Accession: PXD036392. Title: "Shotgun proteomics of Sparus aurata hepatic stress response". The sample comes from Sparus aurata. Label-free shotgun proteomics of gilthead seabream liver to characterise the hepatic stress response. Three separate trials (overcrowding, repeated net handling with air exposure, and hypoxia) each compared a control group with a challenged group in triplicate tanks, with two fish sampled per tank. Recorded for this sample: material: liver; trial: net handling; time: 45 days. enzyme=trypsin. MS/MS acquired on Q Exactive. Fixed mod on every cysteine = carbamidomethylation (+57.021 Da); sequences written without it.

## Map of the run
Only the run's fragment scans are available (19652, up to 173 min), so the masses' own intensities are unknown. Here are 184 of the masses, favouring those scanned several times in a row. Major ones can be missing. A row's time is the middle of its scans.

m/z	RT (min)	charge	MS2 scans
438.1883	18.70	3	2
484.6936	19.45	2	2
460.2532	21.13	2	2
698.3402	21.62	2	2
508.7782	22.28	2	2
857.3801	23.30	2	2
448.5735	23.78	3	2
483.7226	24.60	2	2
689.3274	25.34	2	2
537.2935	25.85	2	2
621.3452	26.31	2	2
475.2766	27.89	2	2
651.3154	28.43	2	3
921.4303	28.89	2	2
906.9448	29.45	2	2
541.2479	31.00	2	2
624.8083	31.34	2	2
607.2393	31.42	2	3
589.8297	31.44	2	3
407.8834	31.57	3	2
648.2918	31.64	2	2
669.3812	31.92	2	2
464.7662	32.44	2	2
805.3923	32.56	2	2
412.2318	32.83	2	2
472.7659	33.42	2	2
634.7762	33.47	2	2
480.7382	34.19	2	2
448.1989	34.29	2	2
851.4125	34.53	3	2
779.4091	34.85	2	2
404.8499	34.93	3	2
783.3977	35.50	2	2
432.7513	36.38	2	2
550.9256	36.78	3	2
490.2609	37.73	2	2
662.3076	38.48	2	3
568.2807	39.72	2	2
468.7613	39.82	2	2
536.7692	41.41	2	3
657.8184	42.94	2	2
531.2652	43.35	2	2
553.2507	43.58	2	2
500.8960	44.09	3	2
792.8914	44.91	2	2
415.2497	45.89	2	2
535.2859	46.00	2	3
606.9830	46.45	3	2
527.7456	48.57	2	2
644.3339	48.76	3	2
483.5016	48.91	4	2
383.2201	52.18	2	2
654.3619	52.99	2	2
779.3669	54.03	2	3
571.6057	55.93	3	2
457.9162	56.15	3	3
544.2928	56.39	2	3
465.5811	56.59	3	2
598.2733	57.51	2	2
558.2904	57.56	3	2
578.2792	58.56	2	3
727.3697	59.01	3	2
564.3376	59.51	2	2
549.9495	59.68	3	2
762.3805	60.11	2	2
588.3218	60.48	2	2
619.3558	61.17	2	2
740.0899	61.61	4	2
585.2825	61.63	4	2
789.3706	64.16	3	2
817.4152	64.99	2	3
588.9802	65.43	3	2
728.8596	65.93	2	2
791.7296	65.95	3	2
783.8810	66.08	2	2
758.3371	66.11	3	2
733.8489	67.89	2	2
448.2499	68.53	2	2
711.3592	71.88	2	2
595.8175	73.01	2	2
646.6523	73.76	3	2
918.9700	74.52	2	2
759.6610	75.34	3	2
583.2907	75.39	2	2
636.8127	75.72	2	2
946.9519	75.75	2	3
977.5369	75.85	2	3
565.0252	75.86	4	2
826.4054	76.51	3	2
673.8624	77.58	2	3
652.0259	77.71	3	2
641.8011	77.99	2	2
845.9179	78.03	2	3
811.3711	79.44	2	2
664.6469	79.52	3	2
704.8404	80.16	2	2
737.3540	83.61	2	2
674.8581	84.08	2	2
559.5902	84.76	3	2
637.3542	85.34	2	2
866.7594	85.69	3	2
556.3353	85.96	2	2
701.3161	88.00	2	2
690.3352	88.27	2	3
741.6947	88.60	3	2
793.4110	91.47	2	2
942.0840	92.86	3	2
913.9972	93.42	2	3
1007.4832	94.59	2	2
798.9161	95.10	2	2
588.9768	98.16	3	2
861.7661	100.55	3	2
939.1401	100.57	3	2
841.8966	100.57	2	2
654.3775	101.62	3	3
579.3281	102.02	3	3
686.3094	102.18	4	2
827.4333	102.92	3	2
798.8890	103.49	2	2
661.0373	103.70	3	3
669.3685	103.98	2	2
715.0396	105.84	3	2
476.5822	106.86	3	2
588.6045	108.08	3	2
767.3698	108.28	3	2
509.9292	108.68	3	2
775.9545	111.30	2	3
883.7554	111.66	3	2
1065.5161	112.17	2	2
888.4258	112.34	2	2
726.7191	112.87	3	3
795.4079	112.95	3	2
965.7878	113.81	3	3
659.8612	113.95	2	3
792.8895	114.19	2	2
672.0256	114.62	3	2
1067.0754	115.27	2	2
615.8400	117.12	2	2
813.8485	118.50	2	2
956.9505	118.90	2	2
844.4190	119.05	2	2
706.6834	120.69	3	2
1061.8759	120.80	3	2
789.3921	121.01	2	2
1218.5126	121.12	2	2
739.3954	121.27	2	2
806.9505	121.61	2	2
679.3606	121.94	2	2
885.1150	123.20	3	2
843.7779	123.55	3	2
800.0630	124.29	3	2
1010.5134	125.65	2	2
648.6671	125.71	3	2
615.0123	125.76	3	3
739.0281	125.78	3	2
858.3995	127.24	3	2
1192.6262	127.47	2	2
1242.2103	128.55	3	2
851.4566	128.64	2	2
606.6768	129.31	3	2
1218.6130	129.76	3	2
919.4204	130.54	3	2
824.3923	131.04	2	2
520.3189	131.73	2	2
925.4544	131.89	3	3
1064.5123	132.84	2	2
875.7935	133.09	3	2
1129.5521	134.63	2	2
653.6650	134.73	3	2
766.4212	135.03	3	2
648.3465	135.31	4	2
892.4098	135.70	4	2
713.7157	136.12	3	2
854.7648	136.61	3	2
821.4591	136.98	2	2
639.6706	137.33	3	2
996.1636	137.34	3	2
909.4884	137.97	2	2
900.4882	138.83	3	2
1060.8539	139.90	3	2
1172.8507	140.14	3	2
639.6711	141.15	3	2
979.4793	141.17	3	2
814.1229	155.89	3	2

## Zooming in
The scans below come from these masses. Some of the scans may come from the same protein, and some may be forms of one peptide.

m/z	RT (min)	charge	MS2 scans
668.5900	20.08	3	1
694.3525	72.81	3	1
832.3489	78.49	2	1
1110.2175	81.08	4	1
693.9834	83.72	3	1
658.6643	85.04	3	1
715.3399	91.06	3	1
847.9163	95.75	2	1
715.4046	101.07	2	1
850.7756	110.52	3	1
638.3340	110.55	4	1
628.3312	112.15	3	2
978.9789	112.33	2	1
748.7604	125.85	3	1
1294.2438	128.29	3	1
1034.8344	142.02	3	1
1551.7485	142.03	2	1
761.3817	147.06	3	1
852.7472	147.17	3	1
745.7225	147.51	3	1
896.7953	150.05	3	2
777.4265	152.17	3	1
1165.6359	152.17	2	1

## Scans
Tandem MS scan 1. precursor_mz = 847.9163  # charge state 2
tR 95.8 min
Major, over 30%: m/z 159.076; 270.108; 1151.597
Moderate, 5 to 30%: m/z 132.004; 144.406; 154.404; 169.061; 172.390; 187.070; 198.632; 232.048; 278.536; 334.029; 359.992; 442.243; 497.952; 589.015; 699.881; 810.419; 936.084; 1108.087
Annotation:
810.419	y6
1151.597	y9 +PLM
187.070	b2 +DA
169.061	b2-H2O
270.108	b3-H2O
159.076	a2
Matches:
- DATQQPLMCVQYIK (confidence 60%)
From: a variant or close relative of Carboxylesterase type B domain-containing protein (A0A671U713), if the peptide is right

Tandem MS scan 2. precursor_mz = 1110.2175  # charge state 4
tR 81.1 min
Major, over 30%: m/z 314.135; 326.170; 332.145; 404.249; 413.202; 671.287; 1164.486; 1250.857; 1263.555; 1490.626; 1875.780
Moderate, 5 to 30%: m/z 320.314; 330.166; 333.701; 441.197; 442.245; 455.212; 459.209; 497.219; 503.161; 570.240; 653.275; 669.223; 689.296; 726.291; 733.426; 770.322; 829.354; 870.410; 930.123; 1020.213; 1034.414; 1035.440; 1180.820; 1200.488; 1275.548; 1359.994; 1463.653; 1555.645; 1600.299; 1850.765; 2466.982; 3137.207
Annotation:
404.249	y3 +KEK
1035.440	y8
1164.486	y9 +E
1263.555	y10 +V
1463.653	y12 +AE
1850.765	y15 +EEE
1275.548	y21^2
1490.626	y25^2
332.145	b3 +TET
689.296	b6 +VEE
314.135	b3-H2O
413.202	b4-H2O
671.287	b6-H2O
326.170	internal-PID
330.166	internal-ETV
455.212	internal-VEEP
459.209	internal-ETVE
503.161	internal-DEEE
570.240	internal-PIDED
Matches:
- TETVEEPIDEDAEATEEPEKETDEEEAEVEEEEEDKEK (confidence 90%)
From: Endoplasmin (HSP90B1, A0A671XH81)

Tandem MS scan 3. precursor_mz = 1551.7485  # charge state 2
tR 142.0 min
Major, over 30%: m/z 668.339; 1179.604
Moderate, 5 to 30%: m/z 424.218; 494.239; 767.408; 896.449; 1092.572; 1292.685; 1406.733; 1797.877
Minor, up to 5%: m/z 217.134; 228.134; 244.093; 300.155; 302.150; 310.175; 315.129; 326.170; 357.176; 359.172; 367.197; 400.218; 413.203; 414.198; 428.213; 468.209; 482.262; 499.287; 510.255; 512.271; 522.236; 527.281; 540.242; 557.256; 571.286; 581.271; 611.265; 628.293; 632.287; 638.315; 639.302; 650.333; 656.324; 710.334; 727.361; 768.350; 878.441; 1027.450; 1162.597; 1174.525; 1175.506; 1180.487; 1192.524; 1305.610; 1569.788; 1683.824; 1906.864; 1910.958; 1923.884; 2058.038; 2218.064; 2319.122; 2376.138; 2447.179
Annotation:
310.175	y2 +YK
367.197	y3 +G
424.218	y4 +G
571.286	y5 +F
668.339	y6 +P
767.408	y7 +V
896.449	y8 +E
1092.572	y10 +PV
1179.604	y11 +S
1292.685	y12 +I
1406.733	y13 +N
1569.788	y14 +Y
1683.824	y15 +N
1797.877	y16 +N
1910.958	y17 +I
2058.038	y18 +F
2218.064	y19 +C
2319.122	y20 +T
2376.138	y21 +G
2447.179	y22 +A
300.155	b3 +VAE
414.198	b4 +N
527.281	b5 +L
656.324	b6 +E
727.361	b7 +A
1192.524	b11
1305.610	b12 +I
1923.884	b17
878.441	y8-H2O
510.255	b5-NH3
638.315	b6-H2O
639.302	b6-NH3
710.334	b7-NH3
1027.450	b10-H2O
1174.525	b11-H2O
1175.506	b11-NH3
1906.864	b17-NH3
499.287	a5
228.134	internal-NL
244.093	internal-EN
302.150	internal-PFG
315.129	internal-AEN
326.170	internal-PVE
357.176	internal-ENL
359.172	internal-PFGG
413.203	internal-SPVE
428.213	internal-AENL
522.236	internal-TCFI
Matches:
- VAENLEAGTCFINNYNISPVEVPFGGYK (confidence 99%)
From: Aldehyde dehydrogenase 9 family, member A1a, tandem duplicate 1 (ALDH9A1, A0A671UY79)

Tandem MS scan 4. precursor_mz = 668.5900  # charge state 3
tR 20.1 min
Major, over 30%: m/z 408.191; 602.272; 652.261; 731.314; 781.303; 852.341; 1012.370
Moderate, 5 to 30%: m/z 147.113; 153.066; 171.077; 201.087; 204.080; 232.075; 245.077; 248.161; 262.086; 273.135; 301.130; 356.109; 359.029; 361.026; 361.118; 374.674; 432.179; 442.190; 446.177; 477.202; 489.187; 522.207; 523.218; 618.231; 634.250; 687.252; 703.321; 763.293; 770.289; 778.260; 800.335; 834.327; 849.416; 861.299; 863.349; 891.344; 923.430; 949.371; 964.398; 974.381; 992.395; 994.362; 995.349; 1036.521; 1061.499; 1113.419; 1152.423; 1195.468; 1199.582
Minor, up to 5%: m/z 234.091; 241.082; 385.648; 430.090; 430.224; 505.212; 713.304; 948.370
Annotation:
147.113	y1 +K
248.161	y2 +T
408.191	y3 +C
523.218	y4 +D
652.261	y5 +E
781.303	y6 +E
852.341	y7 +A
1012.370	y8 +C
1113.419	y9 +T
430.224	b3 +LCR
602.272	b5 +GD
731.314	b6 +E
891.344	b7 +C
446.177	b7^2
992.395	b8 +T
1152.423	b9 +C
505.212	y4-H2O
634.250	y5-H2O
763.293	y6-H2O
834.327	y7-H2O
994.362	y8-H2O
995.349	y8-NH3
713.304	b6-H2O
974.381	b8-H2O
703.321	a6
863.349	a7
964.398	a8
201.087	internal-AE
204.080	internal-CA-CO
232.075	internal-CA
234.091	internal-CT-CO
245.077	internal-DE
262.086	internal-CT
361.118	internal-CAE
489.187	internal-CRGD
Matches:
- LCRGDECTCAEEDCTK (confidence 99%)
From: Complement C3-like (LOC115576905, A0A671YCL8)

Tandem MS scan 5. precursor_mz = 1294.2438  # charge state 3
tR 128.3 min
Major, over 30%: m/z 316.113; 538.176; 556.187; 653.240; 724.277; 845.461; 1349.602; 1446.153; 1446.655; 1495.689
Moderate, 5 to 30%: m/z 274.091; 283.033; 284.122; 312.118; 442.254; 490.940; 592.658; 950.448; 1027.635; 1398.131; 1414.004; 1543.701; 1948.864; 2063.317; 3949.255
Annotation: -
Matches: not identified

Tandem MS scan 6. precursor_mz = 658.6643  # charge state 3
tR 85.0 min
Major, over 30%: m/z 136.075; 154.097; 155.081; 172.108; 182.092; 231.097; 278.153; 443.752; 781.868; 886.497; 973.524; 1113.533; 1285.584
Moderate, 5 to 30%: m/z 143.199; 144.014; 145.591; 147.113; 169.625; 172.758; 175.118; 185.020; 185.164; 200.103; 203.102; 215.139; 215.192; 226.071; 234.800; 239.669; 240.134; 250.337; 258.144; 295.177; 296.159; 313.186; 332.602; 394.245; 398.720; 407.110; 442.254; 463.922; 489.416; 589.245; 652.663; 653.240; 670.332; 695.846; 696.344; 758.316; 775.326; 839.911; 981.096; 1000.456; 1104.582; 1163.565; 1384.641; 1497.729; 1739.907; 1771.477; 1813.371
Annotation:
147.113	y1 +K
278.153	y2 +M
1163.565	y10
695.846	y12^2 +IN
781.868	y14^2 +GD
200.103	b2 +QA
313.186	b3 +L
182.092	b2-H2O
295.177	b3-H2O
296.159	b3-NH3
394.245	b4-H2O
839.911	b16-H2O^2
172.108	a2
652.663	precursor-H2O^3
696.344	y12^2 iso1
Matches:
- QALVGDINTDRPGMLDMK (confidence 90%)
From: Acyl-CoA binding domain containing 7 (ACBD7, A0A671UQK5)

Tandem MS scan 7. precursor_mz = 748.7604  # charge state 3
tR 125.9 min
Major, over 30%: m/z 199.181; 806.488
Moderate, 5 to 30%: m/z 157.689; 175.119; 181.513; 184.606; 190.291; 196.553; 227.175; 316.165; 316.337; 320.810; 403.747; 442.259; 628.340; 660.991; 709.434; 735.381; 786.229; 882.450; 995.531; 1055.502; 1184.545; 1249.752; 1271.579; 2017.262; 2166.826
Annotation:
175.119	y1 +R
709.434	y7
806.488	y8 +P
403.747	y8^2
1249.752	y12
882.450	b9
995.531	b10 +I
316.165	internal-PFA
Matches:
- EAGVHAFLGIPFAKPPVGPALR (confidence 60%)
From: a variant or close relative of Carboxylesterase type B domain-containing protein (A0A671U713), if the peptide is right

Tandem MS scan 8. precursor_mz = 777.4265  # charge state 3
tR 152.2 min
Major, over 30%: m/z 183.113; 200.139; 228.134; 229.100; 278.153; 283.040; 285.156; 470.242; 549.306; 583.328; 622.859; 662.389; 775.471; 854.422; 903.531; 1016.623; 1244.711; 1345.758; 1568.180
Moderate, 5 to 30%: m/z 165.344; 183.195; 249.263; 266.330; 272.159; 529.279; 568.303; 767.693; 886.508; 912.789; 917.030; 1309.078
Annotation:
278.153	y2 +MK
549.306	y5 +TAV
662.389	y6 +I
775.471	y7 +I
903.531	y8 +Q
1016.623	y9 +L
1244.711	y11 +PM
622.859	y11^2
1345.758	y12 +T
228.134	b2 +NL
285.156	b3 +G
529.279	b5 +MI
886.508	y8-NH3
854.422	b10-H2O
200.139	a2
229.100	internal-PM
272.159	internal-TGI
470.242	internal-PMLQ
583.328	internal-PMLQI
Matches:
- NLGMIAGGTGITPMLQIITAVMK (confidence 99%)
From: NADH-cytochrome b5 reductase (CYB5R3, A0A671XFI9)

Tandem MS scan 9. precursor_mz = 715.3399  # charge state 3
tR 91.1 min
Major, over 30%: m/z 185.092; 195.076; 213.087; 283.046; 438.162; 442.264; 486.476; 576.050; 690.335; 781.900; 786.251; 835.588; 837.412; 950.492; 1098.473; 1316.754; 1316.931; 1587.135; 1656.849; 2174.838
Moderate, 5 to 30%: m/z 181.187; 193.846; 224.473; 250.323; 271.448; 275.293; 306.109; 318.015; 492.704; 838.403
Annotation:
690.335	y6
837.412	y7 +F
950.492	y8 +L
213.087	b2 +DP
195.076	b2-H2O
438.162	b4-H2O
185.092	a2
Matches:
- DPQDQTVCHLLFANQTEK (confidence 60%)
From: NADH-cytochrome b5 reductase (CYB5R3, A0A671XFI9), if the peptide is right

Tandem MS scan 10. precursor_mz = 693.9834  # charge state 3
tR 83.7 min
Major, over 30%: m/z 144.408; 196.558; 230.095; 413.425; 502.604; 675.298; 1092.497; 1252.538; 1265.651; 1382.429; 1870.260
Annotation:
1092.497	y10
1252.538	y11 +C
675.298	y12^2 +P
Matches:
- VLCQMVPCGSEEVDESIK (confidence 60%)
From: Aldehyde dehydrogenase 9 family, member A1a, tandem duplicate 1 (ALDH9A1, A0A671UY79), if the peptide is right

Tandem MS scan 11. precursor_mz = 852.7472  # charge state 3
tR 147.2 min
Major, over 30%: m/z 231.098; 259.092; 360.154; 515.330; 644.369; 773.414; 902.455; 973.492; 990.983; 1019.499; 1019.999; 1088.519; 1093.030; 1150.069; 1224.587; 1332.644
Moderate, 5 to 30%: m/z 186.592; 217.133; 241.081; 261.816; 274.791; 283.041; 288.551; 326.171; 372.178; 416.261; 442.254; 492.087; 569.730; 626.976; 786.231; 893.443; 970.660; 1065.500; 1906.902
Annotation: -
Matches: no confident match

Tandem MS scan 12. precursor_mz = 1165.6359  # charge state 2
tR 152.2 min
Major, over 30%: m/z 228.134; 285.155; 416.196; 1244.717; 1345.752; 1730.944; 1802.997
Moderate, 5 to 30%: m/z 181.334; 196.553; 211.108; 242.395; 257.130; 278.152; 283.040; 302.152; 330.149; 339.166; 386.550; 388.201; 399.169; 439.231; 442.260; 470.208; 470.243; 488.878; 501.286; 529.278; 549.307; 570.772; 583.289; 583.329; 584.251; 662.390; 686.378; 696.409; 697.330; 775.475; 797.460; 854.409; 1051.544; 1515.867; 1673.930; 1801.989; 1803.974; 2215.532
Same neutral mass as scan 8, at another charge and at about the same time. Recurring here: scan 8's b3, b5, y2, y5, y6, y7, y11 and y12.
Annotation:
278.152	y2 +MK
549.307	y5 +TAV
662.390	y6 +I
775.475	y7 +I
1244.717	y11
1345.752	y12 +T
1515.867	y14 +GI
1673.930	y16 +GT
1730.944	y17 +G
1801.989	y18 +A
228.134	b2 +NL
285.155	b3 +G
416.196	b4 +M
529.278	b5 +I
211.108	b2-NH3
399.169	b4-NH3
583.289	b6-NH3
697.330	b8-NH3
854.409	b10-H2O
388.201	a4
501.286	a5
302.152	internal-LGM
330.149	internal-TPM
470.243	internal-PMLQ
583.329	internal-PMLQI
696.409	internal-PMLQII
1802.997	y18 iso1
Matches:
- NLGMIAGGTGITPMLQIITAVMK (confidence 99%)
From: NADH-cytochrome b5 reductase (CYB5R3, A0A671XFI9)

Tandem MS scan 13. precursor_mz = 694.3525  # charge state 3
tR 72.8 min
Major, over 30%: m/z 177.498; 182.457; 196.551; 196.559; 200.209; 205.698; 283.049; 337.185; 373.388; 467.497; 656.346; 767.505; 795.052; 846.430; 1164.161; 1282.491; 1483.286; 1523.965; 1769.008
Annotation: -
Matches: not identified

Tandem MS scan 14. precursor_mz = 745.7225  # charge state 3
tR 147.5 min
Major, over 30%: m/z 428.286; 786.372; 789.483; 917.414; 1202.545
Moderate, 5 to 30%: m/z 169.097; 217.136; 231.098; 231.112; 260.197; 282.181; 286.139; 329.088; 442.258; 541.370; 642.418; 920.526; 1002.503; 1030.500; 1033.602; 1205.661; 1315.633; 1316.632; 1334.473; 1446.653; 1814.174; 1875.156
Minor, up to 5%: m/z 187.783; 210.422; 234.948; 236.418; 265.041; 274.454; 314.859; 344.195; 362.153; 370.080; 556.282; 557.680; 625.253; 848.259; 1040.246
Annotation:
260.197	y2 +IK
428.286	y4 +PA
541.370	y5 +I
642.418	y6 +T
789.483	y7 +F
920.526	y8 +M
1033.602	y9 +L
1205.661	y11 +GD
556.282	b5
786.372	b7 +TE
917.414	b8 +M
1030.500	b9 +L
1202.545	b11 +GD
1315.633	b12 +L
1002.503	a9
169.097	internal-PA
231.098	internal-TE
282.181	internal-IPA
286.139	internal-DGL
1316.632	b12 iso1
Matches:
- NRDGLTEMLGDLMFTIPAIK (confidence 99%)
From: Carboxylesterase type B domain-containing protein (A0A671U713)

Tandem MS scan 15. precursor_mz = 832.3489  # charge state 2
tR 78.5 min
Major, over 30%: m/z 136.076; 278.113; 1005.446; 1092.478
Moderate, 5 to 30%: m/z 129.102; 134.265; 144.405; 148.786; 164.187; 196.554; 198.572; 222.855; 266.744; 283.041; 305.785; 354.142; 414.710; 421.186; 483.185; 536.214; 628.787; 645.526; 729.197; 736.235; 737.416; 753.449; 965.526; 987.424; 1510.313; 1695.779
Annotation:
421.186	y3 +NCK
536.214	y4 +D
1005.446	y8
1092.478	y9 +S
278.113	b3 +GGY
129.102	y1-H2O
136.076	immonium Y
Matches:
- GGYYMSPCVLDNCK (confidence 90%)
From: Aldehyde dehydrogenase 9 family, member A1a, tandem duplicate 1 (ALDH9A1, A0A671UY79)

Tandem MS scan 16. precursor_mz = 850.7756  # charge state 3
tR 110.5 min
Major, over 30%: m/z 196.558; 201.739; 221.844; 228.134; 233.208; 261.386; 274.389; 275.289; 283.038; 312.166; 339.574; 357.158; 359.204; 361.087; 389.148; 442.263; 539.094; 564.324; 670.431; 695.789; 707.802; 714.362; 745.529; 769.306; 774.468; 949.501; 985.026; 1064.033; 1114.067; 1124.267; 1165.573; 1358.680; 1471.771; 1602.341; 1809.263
Annotation:
564.324	y4
1358.680	y11
1471.771	y12 +I
1064.033	y18^2
228.134	b2 +IN
357.158	internal-PVC
Matches:
- INPVCPADLVIDHSIQVDFNRK (confidence 60%)
From: Cytoplasmic aconitate hydratase (ACO1, A0A671UBD4), if the peptide is right

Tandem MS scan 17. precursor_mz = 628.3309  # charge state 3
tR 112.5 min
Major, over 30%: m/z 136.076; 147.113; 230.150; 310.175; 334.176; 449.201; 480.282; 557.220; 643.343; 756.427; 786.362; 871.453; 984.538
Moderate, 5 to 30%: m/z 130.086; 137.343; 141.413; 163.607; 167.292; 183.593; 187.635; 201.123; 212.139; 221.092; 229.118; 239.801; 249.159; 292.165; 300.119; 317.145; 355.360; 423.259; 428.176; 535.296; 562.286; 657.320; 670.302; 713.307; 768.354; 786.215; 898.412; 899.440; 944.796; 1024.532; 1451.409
Annotation:
147.113	y1 +K
310.175	y2 +Y
423.259	y3 +L
480.282	y4 +G
643.343	y5 +Y
756.427	y6 +L
871.453	y7 +D
984.538	y8 +L
230.150	b2 +TK
657.320	b6
786.362	b7 +E
899.440	b8 +L
130.086	y1-NH3
292.165	y2-H2O
212.139	b2-H2O
768.354	b7-H2O
201.123	internal-LD-CO
221.092	internal-YG
229.118	internal-LD
300.119	internal-PSD
334.176	internal-LYG
428.176	internal-PSDQ
449.201	internal-DLYG
557.220	internal-PSDQE
670.302	internal-PSDQEL
136.076	immonium Y
Matches:
- TKPSDQELLDLYGLYK (confidence 99%)
From: Acyl-CoA binding domain containing 7 (ACBD7, A0A671UQK5)

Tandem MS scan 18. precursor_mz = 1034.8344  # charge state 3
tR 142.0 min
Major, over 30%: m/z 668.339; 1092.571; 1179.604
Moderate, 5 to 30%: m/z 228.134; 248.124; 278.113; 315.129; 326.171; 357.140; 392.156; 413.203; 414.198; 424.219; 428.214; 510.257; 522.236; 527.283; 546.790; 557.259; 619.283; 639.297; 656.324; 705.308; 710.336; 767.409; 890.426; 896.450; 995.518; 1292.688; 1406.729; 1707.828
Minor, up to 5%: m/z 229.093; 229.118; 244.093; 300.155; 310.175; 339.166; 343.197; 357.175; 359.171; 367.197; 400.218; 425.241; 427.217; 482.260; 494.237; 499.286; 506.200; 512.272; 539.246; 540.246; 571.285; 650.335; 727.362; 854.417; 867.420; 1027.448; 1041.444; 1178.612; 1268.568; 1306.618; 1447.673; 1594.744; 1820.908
Same neutral mass as scan 3, at another charge and at about the same time. Shared peaks include scan 3's y5, y6, y7, y8, y10, y11, y12 and y13.
Annotation:
310.175	y2 +YK
367.197	y3 +G
424.219	y4 +G
571.285	y5 +F
668.339	y6 +P
767.409	y7 +V
896.450	y8 +E
995.518	y9 +V
1092.571	y10 +P
546.790	y10^2
1179.604	y11 +S
1292.688	y12 +I
1406.729	y13 +N
300.155	b3 +VAE
414.198	b4 +N
527.283	b5 +L
656.324	b6 +E
727.362	b7 +A
510.257	b5-NH3
639.297	b6-NH3
710.336	b7-NH3
867.420	b9-H2O
1027.448	b10-H2O
499.286	a5
228.134	internal-NL
229.093	internal-NN
229.118	internal-VE
244.093	internal-EN
278.113	internal-NY
315.129	internal-AEN
326.171	internal-PVE
339.166	internal-ENL-H2O
357.175	internal-ENL
359.171	internal-PFGG
392.156	internal-NNY
413.203	internal-SPVE
425.241	internal-PVEV
428.214	internal-AENL
506.200	internal-NNYN
522.236	internal-TCFI
Matches:
- VAENLEAGTCFINNYNISPVEVPFGGYK (confidence 99%)
From: Aldehyde dehydrogenase 9 family, member A1a, tandem duplicate 1 (ALDH9A1, A0A671UY79)

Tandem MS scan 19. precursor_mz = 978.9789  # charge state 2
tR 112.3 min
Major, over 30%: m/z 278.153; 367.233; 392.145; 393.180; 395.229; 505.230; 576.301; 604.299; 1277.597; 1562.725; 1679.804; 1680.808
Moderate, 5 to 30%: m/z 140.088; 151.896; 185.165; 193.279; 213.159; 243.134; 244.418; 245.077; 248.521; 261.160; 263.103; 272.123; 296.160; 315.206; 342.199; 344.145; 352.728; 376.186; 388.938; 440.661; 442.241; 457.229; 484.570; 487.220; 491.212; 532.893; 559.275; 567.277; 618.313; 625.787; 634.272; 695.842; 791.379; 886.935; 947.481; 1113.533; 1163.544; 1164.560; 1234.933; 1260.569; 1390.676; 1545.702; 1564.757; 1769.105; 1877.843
Against scan 6, the neutral mass is about 17.03 Da lighter. Recurring here: that scan's y2, y10 and y12^2. Shifted by that mass: that scan's b3 to 296.160.
Annotation:
278.153	y2 +MK
393.180	y3 +D
791.379	y7
947.481	y8 +R
1163.544	y10 +TD
1277.597	y11 +N
1390.676	y12 +I
695.842	y12^2
1562.725	y14 +GD
296.160	b3 +[-17.0265]-QAL
395.229	b4 +V
567.277	b6 +GD
1679.804	b16
1260.569	y11-NH3
1545.702	y14-NH3
367.233	a4
272.123	internal-VGD
1680.808	b16 iso1
Matches:
- [-17.0265]-QALVGDINTDRPGMLDMK (confidence 99%)
From: Acyl-CoA binding domain containing 7 (ACBD7, A0A671UQK5)

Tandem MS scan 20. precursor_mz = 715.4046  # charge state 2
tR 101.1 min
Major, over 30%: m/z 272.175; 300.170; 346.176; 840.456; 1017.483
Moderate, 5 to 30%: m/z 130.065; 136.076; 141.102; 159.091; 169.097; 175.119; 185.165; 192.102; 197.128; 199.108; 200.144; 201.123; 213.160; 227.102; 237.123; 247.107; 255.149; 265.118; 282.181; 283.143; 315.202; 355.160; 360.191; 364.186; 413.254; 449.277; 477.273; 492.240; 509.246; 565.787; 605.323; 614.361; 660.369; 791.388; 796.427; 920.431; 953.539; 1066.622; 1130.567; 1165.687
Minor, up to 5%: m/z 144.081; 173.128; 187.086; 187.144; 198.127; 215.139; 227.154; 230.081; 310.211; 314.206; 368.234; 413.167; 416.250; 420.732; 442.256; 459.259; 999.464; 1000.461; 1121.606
Annotation:
175.119	y1 +R
614.361	y5
840.456	y7 +PE
420.732	y7^2
953.539	y8 +I
1066.622	y9 +I
1165.687	y10 +V
265.118	b2 +YT
364.186	b3 +V
477.273	b4 +I
247.107	b2-H2O
346.176	b3-H2O
459.259	b4-H2O
237.123	a2
449.277	a4
173.128	internal-TV-CO
185.165	internal-VI-CO
199.108	internal-TP
201.123	internal-TV
213.160	internal-VI
227.102	internal-PE
314.206	internal-TVI
355.160	internal-PEQ
136.076	immonium Y
Matches:
- YTVIIPEQLTPR (confidence 99%)
From: Cytoplasmic aconitate hydratase (ACO1, A0A671UBD4)
Probably co-isolated: ITIPALATQNPNIHPFTPAK (3+, m/z 715.40): b2 215.139, y3 315.202, y4 416.250, y6 660.369, y10 1121.606

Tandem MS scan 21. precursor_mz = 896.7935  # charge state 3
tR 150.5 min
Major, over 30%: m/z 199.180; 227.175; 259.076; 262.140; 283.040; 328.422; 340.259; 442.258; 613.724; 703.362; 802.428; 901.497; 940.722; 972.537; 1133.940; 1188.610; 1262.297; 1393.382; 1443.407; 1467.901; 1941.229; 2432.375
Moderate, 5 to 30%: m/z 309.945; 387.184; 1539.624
Annotation:
262.140	y2 +DK
703.362	y6
802.428	y7 +V
901.497	y8 +V
972.537	y9 +A
1188.610	y11 +SE
227.175	b2 +IL
340.259	b3 +L
199.180	a2
Matches:
- ILLLDMATSALDNESEAVVQEALDK (confidence 90%)
From: Bile salt export pump (ABCB11, A0A671Y7U9)

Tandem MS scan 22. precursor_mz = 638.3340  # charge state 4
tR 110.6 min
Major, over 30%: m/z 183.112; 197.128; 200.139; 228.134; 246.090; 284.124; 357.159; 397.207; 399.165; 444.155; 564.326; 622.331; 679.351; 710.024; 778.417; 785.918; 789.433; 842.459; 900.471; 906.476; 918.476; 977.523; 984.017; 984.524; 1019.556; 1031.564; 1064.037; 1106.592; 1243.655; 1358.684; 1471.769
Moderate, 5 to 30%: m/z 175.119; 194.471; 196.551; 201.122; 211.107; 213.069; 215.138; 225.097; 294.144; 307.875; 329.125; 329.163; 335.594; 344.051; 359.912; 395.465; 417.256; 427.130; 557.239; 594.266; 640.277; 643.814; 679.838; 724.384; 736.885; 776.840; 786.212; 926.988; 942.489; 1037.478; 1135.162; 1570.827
Annotation:
417.256	y3 +NRK
564.326	y4 +F
679.351	y5 +D
778.417	y6 +V
906.476	y7 +Q
1019.556	y8 +I
1106.592	y9 +S
1243.655	y10 +H
622.331	y10^2
1358.684	y11 +D
679.838	y11^2
1471.769	y12 +I
1570.827	y13 +V
785.918	y13^2
842.459	y14^2 +L
984.017	y17^2 +PAD
1064.037	y18^2 +C
228.134	b2 +IN
926.988	y16-NH3^2
211.107	b2-NH3
200.139	a2
183.112	internal-SI-H2O
197.128	internal-PV
201.122	internal-SI
225.097	internal-HS
284.124	internal-PAD
329.125	internal-CPA
357.159	internal-PVC
397.207	internal-PADL
444.155	internal-CPAD
640.277	internal-PVCPAD
984.524	y17^2 iso1
Matches:
- INPVCPADLVIDHSIQVDFNRK (confidence 99%)
From: Cytoplasmic aconitate hydratase (ACO1, A0A671UBD4)

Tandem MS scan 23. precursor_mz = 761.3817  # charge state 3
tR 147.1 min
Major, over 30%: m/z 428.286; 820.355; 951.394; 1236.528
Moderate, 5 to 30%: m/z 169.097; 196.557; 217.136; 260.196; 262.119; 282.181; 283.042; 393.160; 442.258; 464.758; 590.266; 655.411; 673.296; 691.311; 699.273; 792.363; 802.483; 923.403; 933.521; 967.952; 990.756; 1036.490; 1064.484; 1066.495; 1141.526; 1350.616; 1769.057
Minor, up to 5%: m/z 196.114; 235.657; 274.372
Annotation:
260.196	y2 +IK
428.286	y4 +PA
655.411	y6 +NI
802.483	y7 +F
933.521	y8 +M
590.266	b5
691.311	b6 +T
820.355	b7 +E
951.394	b8 +M
1064.484	b9 +L
1236.528	b11 +GD
673.296	b6-H2O
792.363	a7
923.403	a8
1036.490	a9
169.097	internal-PA
262.119	internal-FN
282.181	internal-IPA
393.160	internal-MFN
Matches:
- NRDGFTEMLGDLMFNIPAIK (confidence 99%)
From: Carboxylesterase type B domain-containing protein (A0A671U713)

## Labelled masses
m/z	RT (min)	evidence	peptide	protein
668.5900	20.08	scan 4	LCRGDECTCAEEDCTK	Complement C3-like (A0A671YCL8)
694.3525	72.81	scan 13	unknown	-
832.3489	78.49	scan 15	GGYYMSPCVLDNCK	ALDH9A1
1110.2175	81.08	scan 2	TETVEEPIDEDAEATEEPEKETDEEEAEVEEEEEDKEK	HSP90B1
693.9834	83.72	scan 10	VLCQMVPCGSEEVDESIK (uncertain)	ALDH9A1, if the peptide is right
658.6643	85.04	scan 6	QALVGDINTDRPGMLDMK	ACBD7
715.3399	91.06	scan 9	DPQDQTVCHLLFANQTEK (uncertain)	CYB5R3, if the peptide is right
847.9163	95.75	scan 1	DATQQPLMCVQYIK (uncertain)	a variant or close relative of Carboxylesterase type B domain-containing protein (A0A671U713), if the peptide is right
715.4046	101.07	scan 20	YTVIIPEQLTPR	ACO1
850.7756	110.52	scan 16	INPVCPADLVIDHSIQVDFNRK (uncertain)	ACO1, if the peptide is right
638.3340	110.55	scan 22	INPVCPADLVIDHSIQVDFNRK	ACO1
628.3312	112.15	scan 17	TKPSDQELLDLYGLYK	ACBD7
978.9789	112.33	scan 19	[-17.0265]-QALVGDINTDRPGMLDMK	ACBD7
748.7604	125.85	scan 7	EAGVHAFLGIPFAKPPVGPALR (uncertain)	a variant or close relative of Carboxylesterase type B domain-containing protein (A0A671U713), if the peptide is right
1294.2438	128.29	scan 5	unknown	-
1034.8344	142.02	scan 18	VAENLEAGTCFINNYNISPVEVPFGGYK	ALDH9A1
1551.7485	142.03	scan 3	VAENLEAGTCFINNYNISPVEVPFGGYK	ALDH9A1
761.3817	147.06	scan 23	NRDGFTEMLGDLMFNIPAIK	Carboxylesterase type B domain-containing protein (A0A671U713)
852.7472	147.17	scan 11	unknown	-
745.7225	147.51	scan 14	NRDGLTEMLGDLMFTIPAIK	Carboxylesterase type B domain-containing protein (A0A671U713)
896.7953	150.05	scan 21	ILLLDMATSALDNESEAVVQEALDK	ABCB11
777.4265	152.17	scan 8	NLGMIAGGTGITPMLQIITAVMK	CYB5R3
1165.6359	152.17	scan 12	NLGMIAGGTGITPMLQIITAVMK	CYB5R3

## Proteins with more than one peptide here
- Scans 3, 15 and 18: 2 peptides of Aldehyde dehydrogenase 9 family, member A1a, tandem duplicate 1 (ALDH9A1, A0A671UY79). These scans cover residues 503-516 and 568-595 of its 628 residues. Scan 10 may belong here too.
- Scans 6, 17 and 19: 2 peptides of Acyl-CoA binding domain containing 7 (ACBD7, A0A671UQK5). These scans cover residues 15-48 of its 84 residues.
- Scans 14 and 23: 2 peptides of Carboxylesterase type B domain-containing protein (A0A671U713). These scans cover residues 289-308 and 813-832 of its 976 residues. Scans 1 and 7 may belong here too.
- Scans 20 and 22: 2 peptides of Cytoplasmic aconitate hydratase (ACO1, A0A671UBD4). These scans cover residues 127-148 and 848-859 of its 903 residues. Scan 16 may belong here too.